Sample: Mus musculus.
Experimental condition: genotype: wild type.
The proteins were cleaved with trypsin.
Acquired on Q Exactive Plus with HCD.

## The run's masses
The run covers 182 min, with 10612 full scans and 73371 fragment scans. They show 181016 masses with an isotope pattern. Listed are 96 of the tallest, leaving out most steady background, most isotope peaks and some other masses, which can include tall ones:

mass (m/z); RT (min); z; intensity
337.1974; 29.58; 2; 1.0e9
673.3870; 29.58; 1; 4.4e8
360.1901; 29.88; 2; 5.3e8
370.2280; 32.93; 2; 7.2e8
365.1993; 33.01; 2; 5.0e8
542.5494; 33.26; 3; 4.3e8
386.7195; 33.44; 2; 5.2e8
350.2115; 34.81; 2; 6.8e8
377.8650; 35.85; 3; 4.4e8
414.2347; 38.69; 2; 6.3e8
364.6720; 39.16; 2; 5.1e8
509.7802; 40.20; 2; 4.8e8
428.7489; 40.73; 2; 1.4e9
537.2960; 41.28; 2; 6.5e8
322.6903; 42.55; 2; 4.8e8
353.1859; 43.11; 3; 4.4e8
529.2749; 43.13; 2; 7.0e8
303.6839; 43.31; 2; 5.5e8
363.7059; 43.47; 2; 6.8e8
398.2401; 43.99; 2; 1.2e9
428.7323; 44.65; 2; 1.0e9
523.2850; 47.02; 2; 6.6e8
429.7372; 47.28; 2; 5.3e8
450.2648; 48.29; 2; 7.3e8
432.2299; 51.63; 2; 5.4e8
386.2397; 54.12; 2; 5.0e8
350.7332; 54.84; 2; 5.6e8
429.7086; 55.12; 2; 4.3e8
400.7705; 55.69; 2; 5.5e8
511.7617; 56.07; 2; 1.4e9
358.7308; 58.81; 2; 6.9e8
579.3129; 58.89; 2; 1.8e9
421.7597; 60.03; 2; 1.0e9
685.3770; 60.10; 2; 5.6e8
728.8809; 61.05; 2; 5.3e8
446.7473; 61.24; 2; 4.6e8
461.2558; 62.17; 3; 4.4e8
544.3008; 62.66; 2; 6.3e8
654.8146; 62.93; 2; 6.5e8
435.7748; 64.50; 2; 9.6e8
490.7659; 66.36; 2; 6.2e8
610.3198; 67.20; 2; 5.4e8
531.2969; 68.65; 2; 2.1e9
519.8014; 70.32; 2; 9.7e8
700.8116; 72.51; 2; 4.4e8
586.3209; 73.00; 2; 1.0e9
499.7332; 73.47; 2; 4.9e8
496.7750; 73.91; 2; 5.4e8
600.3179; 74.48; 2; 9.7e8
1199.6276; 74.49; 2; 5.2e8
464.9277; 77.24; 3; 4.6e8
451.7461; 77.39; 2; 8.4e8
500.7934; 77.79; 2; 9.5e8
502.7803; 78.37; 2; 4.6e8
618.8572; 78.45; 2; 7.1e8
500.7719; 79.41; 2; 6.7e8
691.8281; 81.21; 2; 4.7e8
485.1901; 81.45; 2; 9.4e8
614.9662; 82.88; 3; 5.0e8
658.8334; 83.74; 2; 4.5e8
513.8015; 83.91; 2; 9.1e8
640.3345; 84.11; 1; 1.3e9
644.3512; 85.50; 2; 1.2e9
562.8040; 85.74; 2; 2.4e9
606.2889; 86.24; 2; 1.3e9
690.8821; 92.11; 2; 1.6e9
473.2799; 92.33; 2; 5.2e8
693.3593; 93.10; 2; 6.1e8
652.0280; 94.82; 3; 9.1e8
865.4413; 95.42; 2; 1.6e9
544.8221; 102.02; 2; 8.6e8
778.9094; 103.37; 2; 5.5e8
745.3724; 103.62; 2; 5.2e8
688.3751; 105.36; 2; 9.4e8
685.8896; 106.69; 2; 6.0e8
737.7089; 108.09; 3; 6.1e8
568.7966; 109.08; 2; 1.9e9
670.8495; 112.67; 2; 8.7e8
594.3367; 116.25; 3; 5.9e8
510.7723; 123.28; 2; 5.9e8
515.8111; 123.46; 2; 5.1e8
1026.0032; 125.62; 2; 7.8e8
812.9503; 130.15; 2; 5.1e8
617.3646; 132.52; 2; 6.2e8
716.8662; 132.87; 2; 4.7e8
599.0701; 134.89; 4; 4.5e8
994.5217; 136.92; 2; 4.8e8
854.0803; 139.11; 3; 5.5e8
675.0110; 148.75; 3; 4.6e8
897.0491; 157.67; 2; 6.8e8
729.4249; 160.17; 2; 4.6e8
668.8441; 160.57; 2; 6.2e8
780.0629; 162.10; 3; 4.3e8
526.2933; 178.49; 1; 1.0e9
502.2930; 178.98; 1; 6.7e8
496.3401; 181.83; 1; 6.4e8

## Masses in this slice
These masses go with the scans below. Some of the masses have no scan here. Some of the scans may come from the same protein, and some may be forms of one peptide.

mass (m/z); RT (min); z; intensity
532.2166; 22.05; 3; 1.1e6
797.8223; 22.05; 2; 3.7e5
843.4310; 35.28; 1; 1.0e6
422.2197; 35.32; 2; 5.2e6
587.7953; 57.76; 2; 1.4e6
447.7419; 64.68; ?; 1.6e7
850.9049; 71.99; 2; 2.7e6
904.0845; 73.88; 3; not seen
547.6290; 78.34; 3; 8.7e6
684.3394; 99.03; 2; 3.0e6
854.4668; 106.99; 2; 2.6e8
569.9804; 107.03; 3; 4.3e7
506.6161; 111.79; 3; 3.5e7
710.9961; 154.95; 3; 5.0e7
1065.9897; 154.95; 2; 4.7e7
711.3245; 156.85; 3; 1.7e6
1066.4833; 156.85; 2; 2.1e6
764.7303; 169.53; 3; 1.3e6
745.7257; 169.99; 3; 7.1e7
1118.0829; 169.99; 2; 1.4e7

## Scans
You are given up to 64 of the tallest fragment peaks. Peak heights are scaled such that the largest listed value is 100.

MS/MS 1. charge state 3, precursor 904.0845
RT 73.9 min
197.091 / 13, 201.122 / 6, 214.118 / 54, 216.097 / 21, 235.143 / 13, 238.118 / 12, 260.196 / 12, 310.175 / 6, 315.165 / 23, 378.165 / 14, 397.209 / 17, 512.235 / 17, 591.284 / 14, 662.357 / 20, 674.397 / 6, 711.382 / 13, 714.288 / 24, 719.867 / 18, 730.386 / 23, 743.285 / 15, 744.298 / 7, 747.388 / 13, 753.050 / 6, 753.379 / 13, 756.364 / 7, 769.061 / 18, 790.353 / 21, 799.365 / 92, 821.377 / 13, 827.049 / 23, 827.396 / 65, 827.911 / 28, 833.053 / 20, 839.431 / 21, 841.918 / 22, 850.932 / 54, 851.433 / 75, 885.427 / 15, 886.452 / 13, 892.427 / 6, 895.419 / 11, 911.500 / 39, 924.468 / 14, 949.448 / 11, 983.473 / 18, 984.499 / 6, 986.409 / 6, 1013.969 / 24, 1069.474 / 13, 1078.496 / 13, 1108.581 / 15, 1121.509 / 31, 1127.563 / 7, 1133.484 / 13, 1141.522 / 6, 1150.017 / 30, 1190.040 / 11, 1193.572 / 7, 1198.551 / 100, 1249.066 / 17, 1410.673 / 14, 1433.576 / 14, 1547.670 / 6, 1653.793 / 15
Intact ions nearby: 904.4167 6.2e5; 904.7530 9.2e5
Sequences that fit:
1) VNTPGSQEEDSRPSSAQLLSDDSYK [0.99]
From: 480-kDa ankyrinG (Ank3, W6PPR4)
Identified fragments: y(2) at 310.175, y(3) at 397.209, y(4) at 512.235, y(6) at 714.288, y(13) at 1410.673, y(15) at 1653.793, y(15)^2 at 827.396, y(17)^2 at 949.448, y(18)^2 at 1013.969, y(20)^2 at 1121.509, y(21)^2 at 1150.017, y(22)^2 at 1198.551, y(22)^3 at 799.365, y(23)^2 at 1249.066, y(23)^3 at 833.053, b(2) at 214.118, b(3) at 315.165, y(19)-17^2 at 1069.474, y(21)-17^2 at 1141.522, y(22)-17^2 at 1190.040, b(2)-17 at 197.091

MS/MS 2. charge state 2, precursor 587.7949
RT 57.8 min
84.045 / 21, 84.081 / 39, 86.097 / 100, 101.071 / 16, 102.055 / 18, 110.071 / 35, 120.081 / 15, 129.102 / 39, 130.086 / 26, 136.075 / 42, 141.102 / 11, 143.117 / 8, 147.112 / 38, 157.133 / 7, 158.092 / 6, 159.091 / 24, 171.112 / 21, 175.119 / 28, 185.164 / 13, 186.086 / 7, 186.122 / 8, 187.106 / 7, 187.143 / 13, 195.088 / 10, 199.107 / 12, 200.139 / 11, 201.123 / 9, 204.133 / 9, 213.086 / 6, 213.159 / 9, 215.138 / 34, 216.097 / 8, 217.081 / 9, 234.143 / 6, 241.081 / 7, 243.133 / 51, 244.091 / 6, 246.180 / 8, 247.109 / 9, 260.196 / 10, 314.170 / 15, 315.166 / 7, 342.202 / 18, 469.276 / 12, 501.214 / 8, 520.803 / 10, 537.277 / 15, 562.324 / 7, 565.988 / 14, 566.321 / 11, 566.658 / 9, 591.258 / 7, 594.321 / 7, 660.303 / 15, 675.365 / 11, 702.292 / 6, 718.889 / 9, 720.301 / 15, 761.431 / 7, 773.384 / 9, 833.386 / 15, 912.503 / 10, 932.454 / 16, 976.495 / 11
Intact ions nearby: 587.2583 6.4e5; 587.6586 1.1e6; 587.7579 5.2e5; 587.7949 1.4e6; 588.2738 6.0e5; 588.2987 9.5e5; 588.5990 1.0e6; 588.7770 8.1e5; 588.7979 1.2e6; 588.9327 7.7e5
Sequences that fit:
1) LEVIEEEEGK [0.99]
From: 480-kDa ankyrinG (Ank3, W6PPR4)
Identified fragments: y(1) at 147.112, y(2) at 204.133, y(5) at 591.258, y(6) at 720.301, y(7) at 833.386, y(8) at 932.454, b(2) at 243.133, b(3) at 342.202, y(1)-18 at 129.102, y(1)-17 at 130.086, y(2)-18 at 186.122, y(2)-17 at 187.106, y(3)-18 at 315.166, y(6)-18 at 702.292, b(5)-18 at 566.321, a(2) at 215.138, internal IEEE at 501.214, imm. E-18 at 84.045, imm. K-17 at 84.081, imm. L/I at 86.097, imm. E at 102.055

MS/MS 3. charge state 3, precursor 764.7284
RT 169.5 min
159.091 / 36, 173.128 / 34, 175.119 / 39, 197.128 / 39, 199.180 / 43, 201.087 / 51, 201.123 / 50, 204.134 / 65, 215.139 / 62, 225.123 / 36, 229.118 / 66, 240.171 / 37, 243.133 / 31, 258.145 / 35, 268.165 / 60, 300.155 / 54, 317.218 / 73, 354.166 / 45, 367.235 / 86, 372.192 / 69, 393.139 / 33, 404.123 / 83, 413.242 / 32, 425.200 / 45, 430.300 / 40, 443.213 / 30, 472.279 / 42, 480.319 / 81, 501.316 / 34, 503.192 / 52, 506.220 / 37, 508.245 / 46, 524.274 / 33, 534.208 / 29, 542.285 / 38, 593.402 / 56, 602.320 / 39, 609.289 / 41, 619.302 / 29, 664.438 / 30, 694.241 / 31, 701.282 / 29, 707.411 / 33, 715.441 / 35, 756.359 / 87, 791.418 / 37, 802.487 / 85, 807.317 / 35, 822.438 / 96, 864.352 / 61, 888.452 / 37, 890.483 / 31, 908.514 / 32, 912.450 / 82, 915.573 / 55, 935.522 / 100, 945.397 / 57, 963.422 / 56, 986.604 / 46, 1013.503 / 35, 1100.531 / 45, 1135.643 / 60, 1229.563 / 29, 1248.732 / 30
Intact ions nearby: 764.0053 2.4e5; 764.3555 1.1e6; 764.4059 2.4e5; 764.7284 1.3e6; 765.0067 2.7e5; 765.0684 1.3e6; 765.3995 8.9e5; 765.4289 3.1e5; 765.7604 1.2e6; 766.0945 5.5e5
Sequences that fit: no peptide assigned

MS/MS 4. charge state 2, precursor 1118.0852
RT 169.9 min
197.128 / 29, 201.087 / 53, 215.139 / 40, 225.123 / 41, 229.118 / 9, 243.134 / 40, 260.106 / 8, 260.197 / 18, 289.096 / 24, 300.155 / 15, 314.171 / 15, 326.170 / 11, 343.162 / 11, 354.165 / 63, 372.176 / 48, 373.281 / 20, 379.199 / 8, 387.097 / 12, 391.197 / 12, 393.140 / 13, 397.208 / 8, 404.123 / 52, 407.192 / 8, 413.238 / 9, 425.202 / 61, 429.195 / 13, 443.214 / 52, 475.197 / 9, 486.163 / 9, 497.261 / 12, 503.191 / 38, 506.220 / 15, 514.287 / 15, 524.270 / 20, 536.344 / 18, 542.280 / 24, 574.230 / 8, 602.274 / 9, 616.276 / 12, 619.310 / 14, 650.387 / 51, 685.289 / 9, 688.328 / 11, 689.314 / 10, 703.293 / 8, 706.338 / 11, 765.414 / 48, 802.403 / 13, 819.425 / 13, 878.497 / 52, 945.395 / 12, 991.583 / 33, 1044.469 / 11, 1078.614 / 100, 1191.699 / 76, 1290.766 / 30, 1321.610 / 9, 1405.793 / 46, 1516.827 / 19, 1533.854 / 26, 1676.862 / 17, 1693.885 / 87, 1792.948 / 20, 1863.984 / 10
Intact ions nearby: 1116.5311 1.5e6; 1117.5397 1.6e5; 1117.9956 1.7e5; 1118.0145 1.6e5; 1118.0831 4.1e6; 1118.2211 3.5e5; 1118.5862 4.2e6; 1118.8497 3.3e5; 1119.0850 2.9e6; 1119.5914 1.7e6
Sequences that fit:
1) ELEAVC(+57.02)QDVLSLLDNYLIK [0.99]
From: 14-3-3 protein gamma (Ywhag, P61982)
Identified fragments: y(2) at 260.197, y(3) at 373.281, y(4) at 536.344, y(5) at 650.387, y(6) at 765.414, y(7) at 878.497, y(8) at 991.583, y(9) at 1078.614, y(10) at 1191.699, y(11) at 1290.766, y(12) at 1405.793, y(13) at 1533.854, y(14) at 1693.885, y(15) at 1792.948, y(16) at 1863.984, b(2) at 243.134, b(3) at 372.176, b(4) at 443.214, b(5) at 542.280, b(8) at 945.395, b(9) at 1044.469, y(13)-17 at 1516.827, y(14)-17 at 1676.862, b(2)-18 at 225.123, b(3)-18 at 354.165, b(4)-18 at 425.202, b(5)-18 at 524.270, a(2) at 215.139, a(5) at 514.287, internal EA at 201.087, internal LD at 229.118, internal VC(+57.02) at 260.106, internal C(+57.02)Q at 289.096, internal EAV at 300.155, internal LEA at 314.171, internal QDV at 343.162, internal NYL at 391.197, internal DNY at 393.140, internal C(+57.02)QD at 404.123, internal LEAV at 413.238, internal VC(+57.02)QD at 503.191, internal LDNY at 506.220

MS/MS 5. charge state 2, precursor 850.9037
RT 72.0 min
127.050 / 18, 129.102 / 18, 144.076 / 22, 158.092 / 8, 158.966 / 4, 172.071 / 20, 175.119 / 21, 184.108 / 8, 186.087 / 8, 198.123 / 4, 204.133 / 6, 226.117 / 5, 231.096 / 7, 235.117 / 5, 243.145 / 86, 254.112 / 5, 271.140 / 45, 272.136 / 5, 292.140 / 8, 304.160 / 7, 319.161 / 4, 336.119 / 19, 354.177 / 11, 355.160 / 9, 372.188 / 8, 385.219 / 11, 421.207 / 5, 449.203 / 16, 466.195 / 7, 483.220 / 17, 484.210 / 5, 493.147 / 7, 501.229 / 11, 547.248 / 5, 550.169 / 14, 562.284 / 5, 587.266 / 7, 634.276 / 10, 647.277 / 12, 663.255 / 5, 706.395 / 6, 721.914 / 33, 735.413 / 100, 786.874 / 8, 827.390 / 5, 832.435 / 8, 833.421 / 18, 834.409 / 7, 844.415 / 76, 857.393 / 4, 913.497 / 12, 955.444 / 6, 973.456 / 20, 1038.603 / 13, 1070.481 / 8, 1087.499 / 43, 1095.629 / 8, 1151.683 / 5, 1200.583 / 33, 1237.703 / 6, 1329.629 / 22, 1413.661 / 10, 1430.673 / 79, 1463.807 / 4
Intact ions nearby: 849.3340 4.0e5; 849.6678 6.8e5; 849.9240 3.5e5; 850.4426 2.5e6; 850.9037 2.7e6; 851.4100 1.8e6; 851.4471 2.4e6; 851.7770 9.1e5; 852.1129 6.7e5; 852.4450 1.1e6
Sequences that fit:
1) (+57.02)-NVTELNEPLSNEER [0.80]
From: 14-3-3 protein gamma (Ywhag, P61982), if the peptide is right
Identified fragments: y(1) at 175.119, y(2) at 304.160, y(4) at 547.248, y(5) at 634.276, y(7) at 844.415, y(8) at 973.456, y(9) at 1087.499, y(10) at 1200.583, y(11) at 1329.629, y(12) at 1430.673, b(1) at 172.071, b(2) at 271.140, b(3) at 372.188, b(4) at 501.229, b(7) at 857.393, y(1)-17 at 158.092, y(7)-17 at 827.390, y(8)-18 at 955.444, y(9)-17 at 1070.481, b(2)-17 at 254.112, b(3)-18 at 354.177, b(3)-17 at 355.160, b(4)-18 at 483.220, a(1) at 144.076, a(2) at 243.145, internal TE at 231.096

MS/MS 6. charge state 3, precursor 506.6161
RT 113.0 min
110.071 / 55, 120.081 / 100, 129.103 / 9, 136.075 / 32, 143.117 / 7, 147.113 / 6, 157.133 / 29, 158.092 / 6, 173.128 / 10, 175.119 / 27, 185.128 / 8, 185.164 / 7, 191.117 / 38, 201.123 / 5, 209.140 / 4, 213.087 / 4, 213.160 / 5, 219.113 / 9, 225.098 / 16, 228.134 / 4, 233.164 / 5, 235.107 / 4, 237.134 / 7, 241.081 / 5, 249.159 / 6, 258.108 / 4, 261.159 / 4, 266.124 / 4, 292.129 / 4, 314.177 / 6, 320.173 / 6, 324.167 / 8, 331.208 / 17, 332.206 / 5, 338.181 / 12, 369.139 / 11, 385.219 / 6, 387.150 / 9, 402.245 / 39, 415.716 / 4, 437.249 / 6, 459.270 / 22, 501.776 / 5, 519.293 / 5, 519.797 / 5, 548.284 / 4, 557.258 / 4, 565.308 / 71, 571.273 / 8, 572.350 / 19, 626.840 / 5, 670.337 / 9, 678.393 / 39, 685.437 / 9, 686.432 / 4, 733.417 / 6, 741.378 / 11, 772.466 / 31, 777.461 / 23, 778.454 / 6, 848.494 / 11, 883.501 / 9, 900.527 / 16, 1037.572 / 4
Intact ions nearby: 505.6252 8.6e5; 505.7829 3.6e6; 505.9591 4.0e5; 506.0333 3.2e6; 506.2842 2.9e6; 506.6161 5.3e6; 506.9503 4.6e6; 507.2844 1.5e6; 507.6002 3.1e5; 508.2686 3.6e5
Sequences that fit:
1) QQLEELQLFKNK [0.75]
From: Pseudouridylate synthase 7 homolog (Pus7, Q91VU7), if the peptide is right
Identified fragments: y(1) at 147.113, y(2) at 261.159, y(6) at 777.461, b(6) at 741.378, y(1)-18 at 129.103, y(4)-17 at 519.293, y(8)-17^2 at 501.776, imm. F at 120.081

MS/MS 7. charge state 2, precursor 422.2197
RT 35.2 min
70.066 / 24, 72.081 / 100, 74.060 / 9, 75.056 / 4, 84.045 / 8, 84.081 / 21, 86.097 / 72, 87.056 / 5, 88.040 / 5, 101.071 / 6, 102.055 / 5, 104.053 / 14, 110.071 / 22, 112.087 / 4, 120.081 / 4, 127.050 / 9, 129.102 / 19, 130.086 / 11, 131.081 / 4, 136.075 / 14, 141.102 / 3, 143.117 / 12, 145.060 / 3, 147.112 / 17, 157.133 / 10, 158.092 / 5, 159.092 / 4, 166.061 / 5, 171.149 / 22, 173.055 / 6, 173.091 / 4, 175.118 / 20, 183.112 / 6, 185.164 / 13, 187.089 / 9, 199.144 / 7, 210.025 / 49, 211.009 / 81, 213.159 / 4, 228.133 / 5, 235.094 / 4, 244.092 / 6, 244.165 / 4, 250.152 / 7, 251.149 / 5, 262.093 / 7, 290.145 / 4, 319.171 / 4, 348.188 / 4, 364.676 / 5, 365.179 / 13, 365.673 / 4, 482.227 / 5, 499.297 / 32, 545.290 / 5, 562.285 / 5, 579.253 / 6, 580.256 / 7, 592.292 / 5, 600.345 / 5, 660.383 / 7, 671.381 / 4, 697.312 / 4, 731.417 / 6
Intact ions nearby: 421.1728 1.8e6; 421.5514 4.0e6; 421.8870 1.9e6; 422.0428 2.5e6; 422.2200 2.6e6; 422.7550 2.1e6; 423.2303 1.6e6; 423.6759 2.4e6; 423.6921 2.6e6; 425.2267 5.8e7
Sequences that fit:
1) GDATPNLR [0.95]
From: 480-kDa ankyrinG (Ank3, W6PPR4)
Identified fragments: y(1) at 175.118, y(4) at 499.297, y(4)^2 at 250.152, y(5) at 600.345, y(6) at 671.381, b(2) at 173.055, b(3) at 244.092, y(1)-17 at 158.092, a(2) at 145.060, imm. P at 70.066, imm. T at 74.060, imm. L/I at 86.097, imm. N at 87.056, imm. D at 88.040, imm. R-17 at 112.087

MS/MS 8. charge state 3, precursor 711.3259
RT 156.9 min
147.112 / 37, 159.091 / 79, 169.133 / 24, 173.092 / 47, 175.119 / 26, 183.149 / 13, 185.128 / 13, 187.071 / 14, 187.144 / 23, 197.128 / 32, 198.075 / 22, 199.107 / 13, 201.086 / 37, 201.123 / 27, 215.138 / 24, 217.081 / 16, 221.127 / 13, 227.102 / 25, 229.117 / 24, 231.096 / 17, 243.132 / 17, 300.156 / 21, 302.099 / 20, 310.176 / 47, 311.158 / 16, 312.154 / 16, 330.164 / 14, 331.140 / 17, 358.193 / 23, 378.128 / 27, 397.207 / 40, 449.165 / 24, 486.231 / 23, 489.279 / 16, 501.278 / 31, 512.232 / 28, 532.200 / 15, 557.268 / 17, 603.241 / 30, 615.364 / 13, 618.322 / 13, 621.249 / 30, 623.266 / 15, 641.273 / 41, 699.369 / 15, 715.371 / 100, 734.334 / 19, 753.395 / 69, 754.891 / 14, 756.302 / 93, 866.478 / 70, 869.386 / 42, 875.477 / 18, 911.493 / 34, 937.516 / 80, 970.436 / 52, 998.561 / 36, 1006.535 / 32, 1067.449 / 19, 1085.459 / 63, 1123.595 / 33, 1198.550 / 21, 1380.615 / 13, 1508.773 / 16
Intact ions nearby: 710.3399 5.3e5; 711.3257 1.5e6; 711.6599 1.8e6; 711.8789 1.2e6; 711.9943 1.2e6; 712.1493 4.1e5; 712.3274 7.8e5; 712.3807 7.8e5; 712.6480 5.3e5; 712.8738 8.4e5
Sequences that fit:
1) TAFDDAIAELDTLN(+0.98)EDSYK [0.99]
From: 14-3-3 protein gamma (Ywhag, P61982)
Identified fragments: y(1) at 147.112, y(2) at 310.176, y(3) at 397.207, y(3)^2 at 199.107, y(4) at 512.232, y(5) at 641.273, y(6) at 756.302, y(7) at 869.386, y(8) at 970.436, y(9) at 1085.459, y(10) at 1198.550, b(2) at 173.092, b(6) at 621.249, b(7) at 734.334, y(5)-18 at 623.266, y(9)-18 at 1067.449, y(12)-18 at 1380.615, b(5)-18 at 532.200, b(6)-18 at 603.241, internal DAI at 300.156, internal DDA at 302.099, internal LDT-18 at 312.154, internal LDT at 330.164, internal FDD at 378.128, internal AFDD at 449.165

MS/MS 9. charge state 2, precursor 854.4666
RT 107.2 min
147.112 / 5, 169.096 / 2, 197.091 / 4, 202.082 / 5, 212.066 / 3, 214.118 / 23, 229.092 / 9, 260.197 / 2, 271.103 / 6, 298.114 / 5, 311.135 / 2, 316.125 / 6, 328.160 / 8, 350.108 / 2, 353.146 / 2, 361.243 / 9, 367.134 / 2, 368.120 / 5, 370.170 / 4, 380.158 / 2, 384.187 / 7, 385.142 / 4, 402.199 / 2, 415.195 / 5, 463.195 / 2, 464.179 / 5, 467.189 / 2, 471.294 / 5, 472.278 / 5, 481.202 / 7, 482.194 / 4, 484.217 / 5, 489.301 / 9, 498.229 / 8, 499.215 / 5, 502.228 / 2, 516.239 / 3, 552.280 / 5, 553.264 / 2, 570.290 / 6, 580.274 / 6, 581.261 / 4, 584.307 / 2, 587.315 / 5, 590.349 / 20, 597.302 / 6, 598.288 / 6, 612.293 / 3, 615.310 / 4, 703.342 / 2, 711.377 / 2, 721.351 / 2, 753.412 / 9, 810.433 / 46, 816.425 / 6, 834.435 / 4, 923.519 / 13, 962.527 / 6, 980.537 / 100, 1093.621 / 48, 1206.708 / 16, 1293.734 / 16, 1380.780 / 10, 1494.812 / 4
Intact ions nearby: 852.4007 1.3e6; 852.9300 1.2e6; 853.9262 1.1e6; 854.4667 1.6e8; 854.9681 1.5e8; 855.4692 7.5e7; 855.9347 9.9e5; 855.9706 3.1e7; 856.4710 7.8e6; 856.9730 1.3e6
Sequences that fit:
1) VNNSSLIGLGYTQTLK [0.90]
From: Non-selective voltage-gated ion channel VDAC1 (Vdac1, Q60932)
Identified fragments: y(1) at 147.112, y(2) at 260.197, y(3) at 361.243, y(4) at 489.301, y(5) at 590.349, y(6) at 753.412, y(7) at 810.433, y(8) at 923.519, y(9) at 980.537, y(10) at 1093.621, y(11) at 1206.708, y(12) at 1293.734, y(13) at 1380.780, y(14) at 1494.812, b(2) at 214.118, b(3) at 328.160, b(4) at 415.195, b(5) at 502.228, b(6) at 615.310, y(4)-18 at 471.294, y(4)-17 at 472.278, y(9)-18 at 962.527, b(2)-17 at 197.091, b(3)-17 at 311.135, b(5)-18 at 484.217, b(6)-18 at 597.302, a(6) at 587.315, internal NS at 202.082, internal NN at 229.092, internal NNS-18 at 298.114, internal NNS at 316.125, internal NSSL at 402.199

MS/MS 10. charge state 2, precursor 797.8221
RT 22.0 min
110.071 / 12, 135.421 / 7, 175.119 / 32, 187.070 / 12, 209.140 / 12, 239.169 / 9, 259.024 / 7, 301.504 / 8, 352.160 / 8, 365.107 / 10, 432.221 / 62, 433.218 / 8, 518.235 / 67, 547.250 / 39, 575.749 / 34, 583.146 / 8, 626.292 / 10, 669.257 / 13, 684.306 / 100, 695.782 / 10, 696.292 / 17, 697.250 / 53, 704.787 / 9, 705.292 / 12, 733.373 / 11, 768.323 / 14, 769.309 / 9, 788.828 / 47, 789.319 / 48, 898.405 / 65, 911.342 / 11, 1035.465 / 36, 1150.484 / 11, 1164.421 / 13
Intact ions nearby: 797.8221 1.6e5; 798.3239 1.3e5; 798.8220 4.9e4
Sequences that fit:
1) GEEEDHVDHDQER [0.99]
From: AP-3 complex subunit delta-1 (Ap3d1, O54774)
Identified fragments: y(1) at 175.119, y(3) at 432.221, y(4) at 547.250, y(5) at 684.306, y(7) at 898.405, y(8) at 1035.465, y(8)^2 at 518.235, y(9) at 1150.484, y(9)^2 at 575.749, y(11)^2 at 704.787, y(12)^2 at 769.309, b(2) at 187.070, b(6) at 697.250, b(8) at 911.342, y(11)-18^2 at 695.782, precursor-18^2 at 788.828, precursor-17^2 at 789.319, internal DHV at 352.160, imm. H at 110.071, y(11)^2 M+1 at 705.292

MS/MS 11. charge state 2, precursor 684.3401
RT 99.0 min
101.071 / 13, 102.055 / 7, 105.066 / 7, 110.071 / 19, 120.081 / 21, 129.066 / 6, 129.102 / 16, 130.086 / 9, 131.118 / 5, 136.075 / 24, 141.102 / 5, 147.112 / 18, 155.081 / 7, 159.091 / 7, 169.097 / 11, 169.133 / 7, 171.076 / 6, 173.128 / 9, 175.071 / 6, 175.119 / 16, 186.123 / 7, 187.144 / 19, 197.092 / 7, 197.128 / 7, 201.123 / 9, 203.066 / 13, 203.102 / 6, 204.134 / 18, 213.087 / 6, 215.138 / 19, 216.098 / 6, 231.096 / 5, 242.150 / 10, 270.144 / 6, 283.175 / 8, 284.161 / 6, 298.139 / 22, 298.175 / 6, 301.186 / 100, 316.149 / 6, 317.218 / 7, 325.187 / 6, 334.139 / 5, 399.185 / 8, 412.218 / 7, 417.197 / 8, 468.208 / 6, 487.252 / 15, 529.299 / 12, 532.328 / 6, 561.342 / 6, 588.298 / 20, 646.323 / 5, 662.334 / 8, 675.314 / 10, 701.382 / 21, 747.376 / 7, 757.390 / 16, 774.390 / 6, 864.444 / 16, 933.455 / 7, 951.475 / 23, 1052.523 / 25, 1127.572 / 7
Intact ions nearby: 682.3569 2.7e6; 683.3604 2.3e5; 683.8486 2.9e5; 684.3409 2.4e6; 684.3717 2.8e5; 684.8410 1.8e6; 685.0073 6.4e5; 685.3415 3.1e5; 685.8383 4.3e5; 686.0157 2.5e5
Sequences that fit:
1) DSITSYLTGEPGK [0.99]
From: 480-kDa ankyrinG (Ank3, W6PPR4)
Identified fragments: y(1) at 147.112, y(2) at 204.134, y(3) at 301.186, y(5) at 487.252, y(6) at 588.298, y(7) at 701.382, y(8) at 864.444, y(9) at 951.475, y(10) at 1052.523, b(2) at 203.066, b(3) at 316.149, b(4) at 417.197, y(1)-18 at 129.102, y(1)-17 at 130.086, y(2)-18 at 186.123, y(3)-18 at 283.175, y(3)-17 at 284.161, y(4)-18 at 412.218, b(3)-18 at 298.139, b(4)-18 at 399.185, a(2) at 175.071, internal PG at 155.081, internal SI-28 at 173.128, internal IT-28 at 187.144, internal IT-18 at 197.128, internal SI at 201.123, internal IT at 215.138, imm. E at 102.055, imm. Y at 136.075

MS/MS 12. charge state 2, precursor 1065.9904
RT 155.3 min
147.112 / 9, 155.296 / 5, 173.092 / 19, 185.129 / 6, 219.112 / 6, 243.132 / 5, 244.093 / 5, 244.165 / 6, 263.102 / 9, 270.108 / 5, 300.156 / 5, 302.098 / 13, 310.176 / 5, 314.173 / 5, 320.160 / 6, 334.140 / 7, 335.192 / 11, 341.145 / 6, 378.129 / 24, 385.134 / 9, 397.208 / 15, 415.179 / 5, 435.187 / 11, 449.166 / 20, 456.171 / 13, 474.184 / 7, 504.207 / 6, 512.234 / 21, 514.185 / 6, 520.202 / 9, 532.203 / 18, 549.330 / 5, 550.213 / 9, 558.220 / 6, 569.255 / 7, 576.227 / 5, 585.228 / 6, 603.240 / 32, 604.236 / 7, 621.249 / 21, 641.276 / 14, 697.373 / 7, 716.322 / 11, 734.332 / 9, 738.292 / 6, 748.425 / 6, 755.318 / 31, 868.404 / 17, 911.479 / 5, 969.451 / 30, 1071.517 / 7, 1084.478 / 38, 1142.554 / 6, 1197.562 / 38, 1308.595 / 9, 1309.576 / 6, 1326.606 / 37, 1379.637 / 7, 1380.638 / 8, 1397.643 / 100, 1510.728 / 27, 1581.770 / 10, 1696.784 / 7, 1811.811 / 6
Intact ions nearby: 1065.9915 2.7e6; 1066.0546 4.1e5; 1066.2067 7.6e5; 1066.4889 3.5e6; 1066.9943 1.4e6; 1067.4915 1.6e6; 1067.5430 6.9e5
Against scan 8, the neutral mass is about 0.99 Da lighter. Shared peaks include scan 8's b(2), b(6), b(7), y(1), y(2), y(3), y(4) and y(5). Shifted by that mass: that scan's y(6) to 755.318, y(7) to 868.404, y(8) to 969.451, y(9) to 1084.478, y(10) to 1197.562.
Sequences that fit:
1) TAFDDAIAELDTLNEDSYK [0.99]
From: 14-3-3 protein gamma (Ywhag, P61982)
Identified fragments: y(1) at 147.112, y(2) at 310.176, y(3) at 397.208, y(4) at 512.234, y(5) at 641.276, y(6) at 755.318, y(7) at 868.404, y(8) at 969.451, y(9) at 1084.478, y(10) at 1197.562, y(11) at 1326.606, y(12) at 1397.643, y(13) at 1510.728, y(14) at 1581.770, y(15) at 1696.784, y(16) at 1811.811, b(2) at 173.092, b(3) at 320.160, b(4) at 435.187, b(5) at 550.213, b(6) at 621.249, b(7) at 734.332, y(6)-17 at 738.292, y(11)-18 at 1308.595, y(11)-17 at 1309.576, y(12)-18 at 1379.637, b(5)-18 at 532.203, b(6)-18 at 603.240, b(7)-18 at 716.322, internal AI at 185.129, internal AF at 219.112, internal EL at 243.132, internal NE at 244.093, internal FD at 263.102, internal DAI at 300.156, internal DDA at 302.098, internal IAE at 314.173, internal AFD at 334.140, internal FDD at 378.129, internal DDAI at 415.179, internal AFDD at 449.166, y(12)-18 M+1 at 1380.638

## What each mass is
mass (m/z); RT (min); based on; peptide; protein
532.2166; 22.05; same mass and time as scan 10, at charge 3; GEEEDHVDHDQER; Ap3d1
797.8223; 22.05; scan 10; GEEEDHVDHDQER; Ap3d1
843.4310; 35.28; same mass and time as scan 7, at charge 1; GDATPNLR; Ank3
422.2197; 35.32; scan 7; GDATPNLR; Ank3
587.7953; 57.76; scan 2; LEVIEEEEGK; Ank3
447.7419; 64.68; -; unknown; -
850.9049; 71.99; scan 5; (+57.02)-NVTELNEPLSNEER (uncertain); Ywhag, if the peptide is right
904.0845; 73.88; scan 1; VNTPGSQEEDSRPSSAQLLSDDSYK; Ank3
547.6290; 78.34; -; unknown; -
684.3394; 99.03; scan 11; DSITSYLTGEPGK; Ank3
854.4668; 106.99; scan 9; VNNSSLIGLGYTQTLK; Vdac1
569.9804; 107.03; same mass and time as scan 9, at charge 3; VNNSSLIGLGYTQTLK; Vdac1
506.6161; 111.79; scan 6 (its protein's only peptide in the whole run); QQLEELQLFKNK (uncertain); Pus7, if the peptide is right (rests on one peptide)
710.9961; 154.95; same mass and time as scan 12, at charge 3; TAFDDAIAELDTLNEDSYK; Ywhag
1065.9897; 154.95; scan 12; TAFDDAIAELDTLNEDSYK; Ywhag
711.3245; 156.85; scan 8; TAFDDAIAELDTLN(+0.98)EDSYK; Ywhag
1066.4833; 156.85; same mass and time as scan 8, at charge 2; TAFDDAIAELDTLN(+0.98)EDSYK; Ywhag
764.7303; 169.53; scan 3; unknown; -
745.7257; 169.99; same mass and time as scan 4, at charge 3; ELEAVC(+57.02)QDVLSLLDNYLIK; Ywhag
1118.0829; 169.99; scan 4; ELEAVC(+57.02)QDVLSLLDNYLIK; Ywhag

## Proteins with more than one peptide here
- Scans 1, 2, 7 and 11: 4 peptides of 480-kDa ankyrinG (Ank3, W6PPR4). These scans cover residues 1236-1243, 2402-2426, 3435-3444 and 4190-4202 of its 4332 residues.
- Scans 4, 8 and 12: 2 peptides of 14-3-3 protein gamma (Ywhag, P61982). These scans cover residues 92-110 and 199-217 of its 247 residues. Scan 5 may belong here too.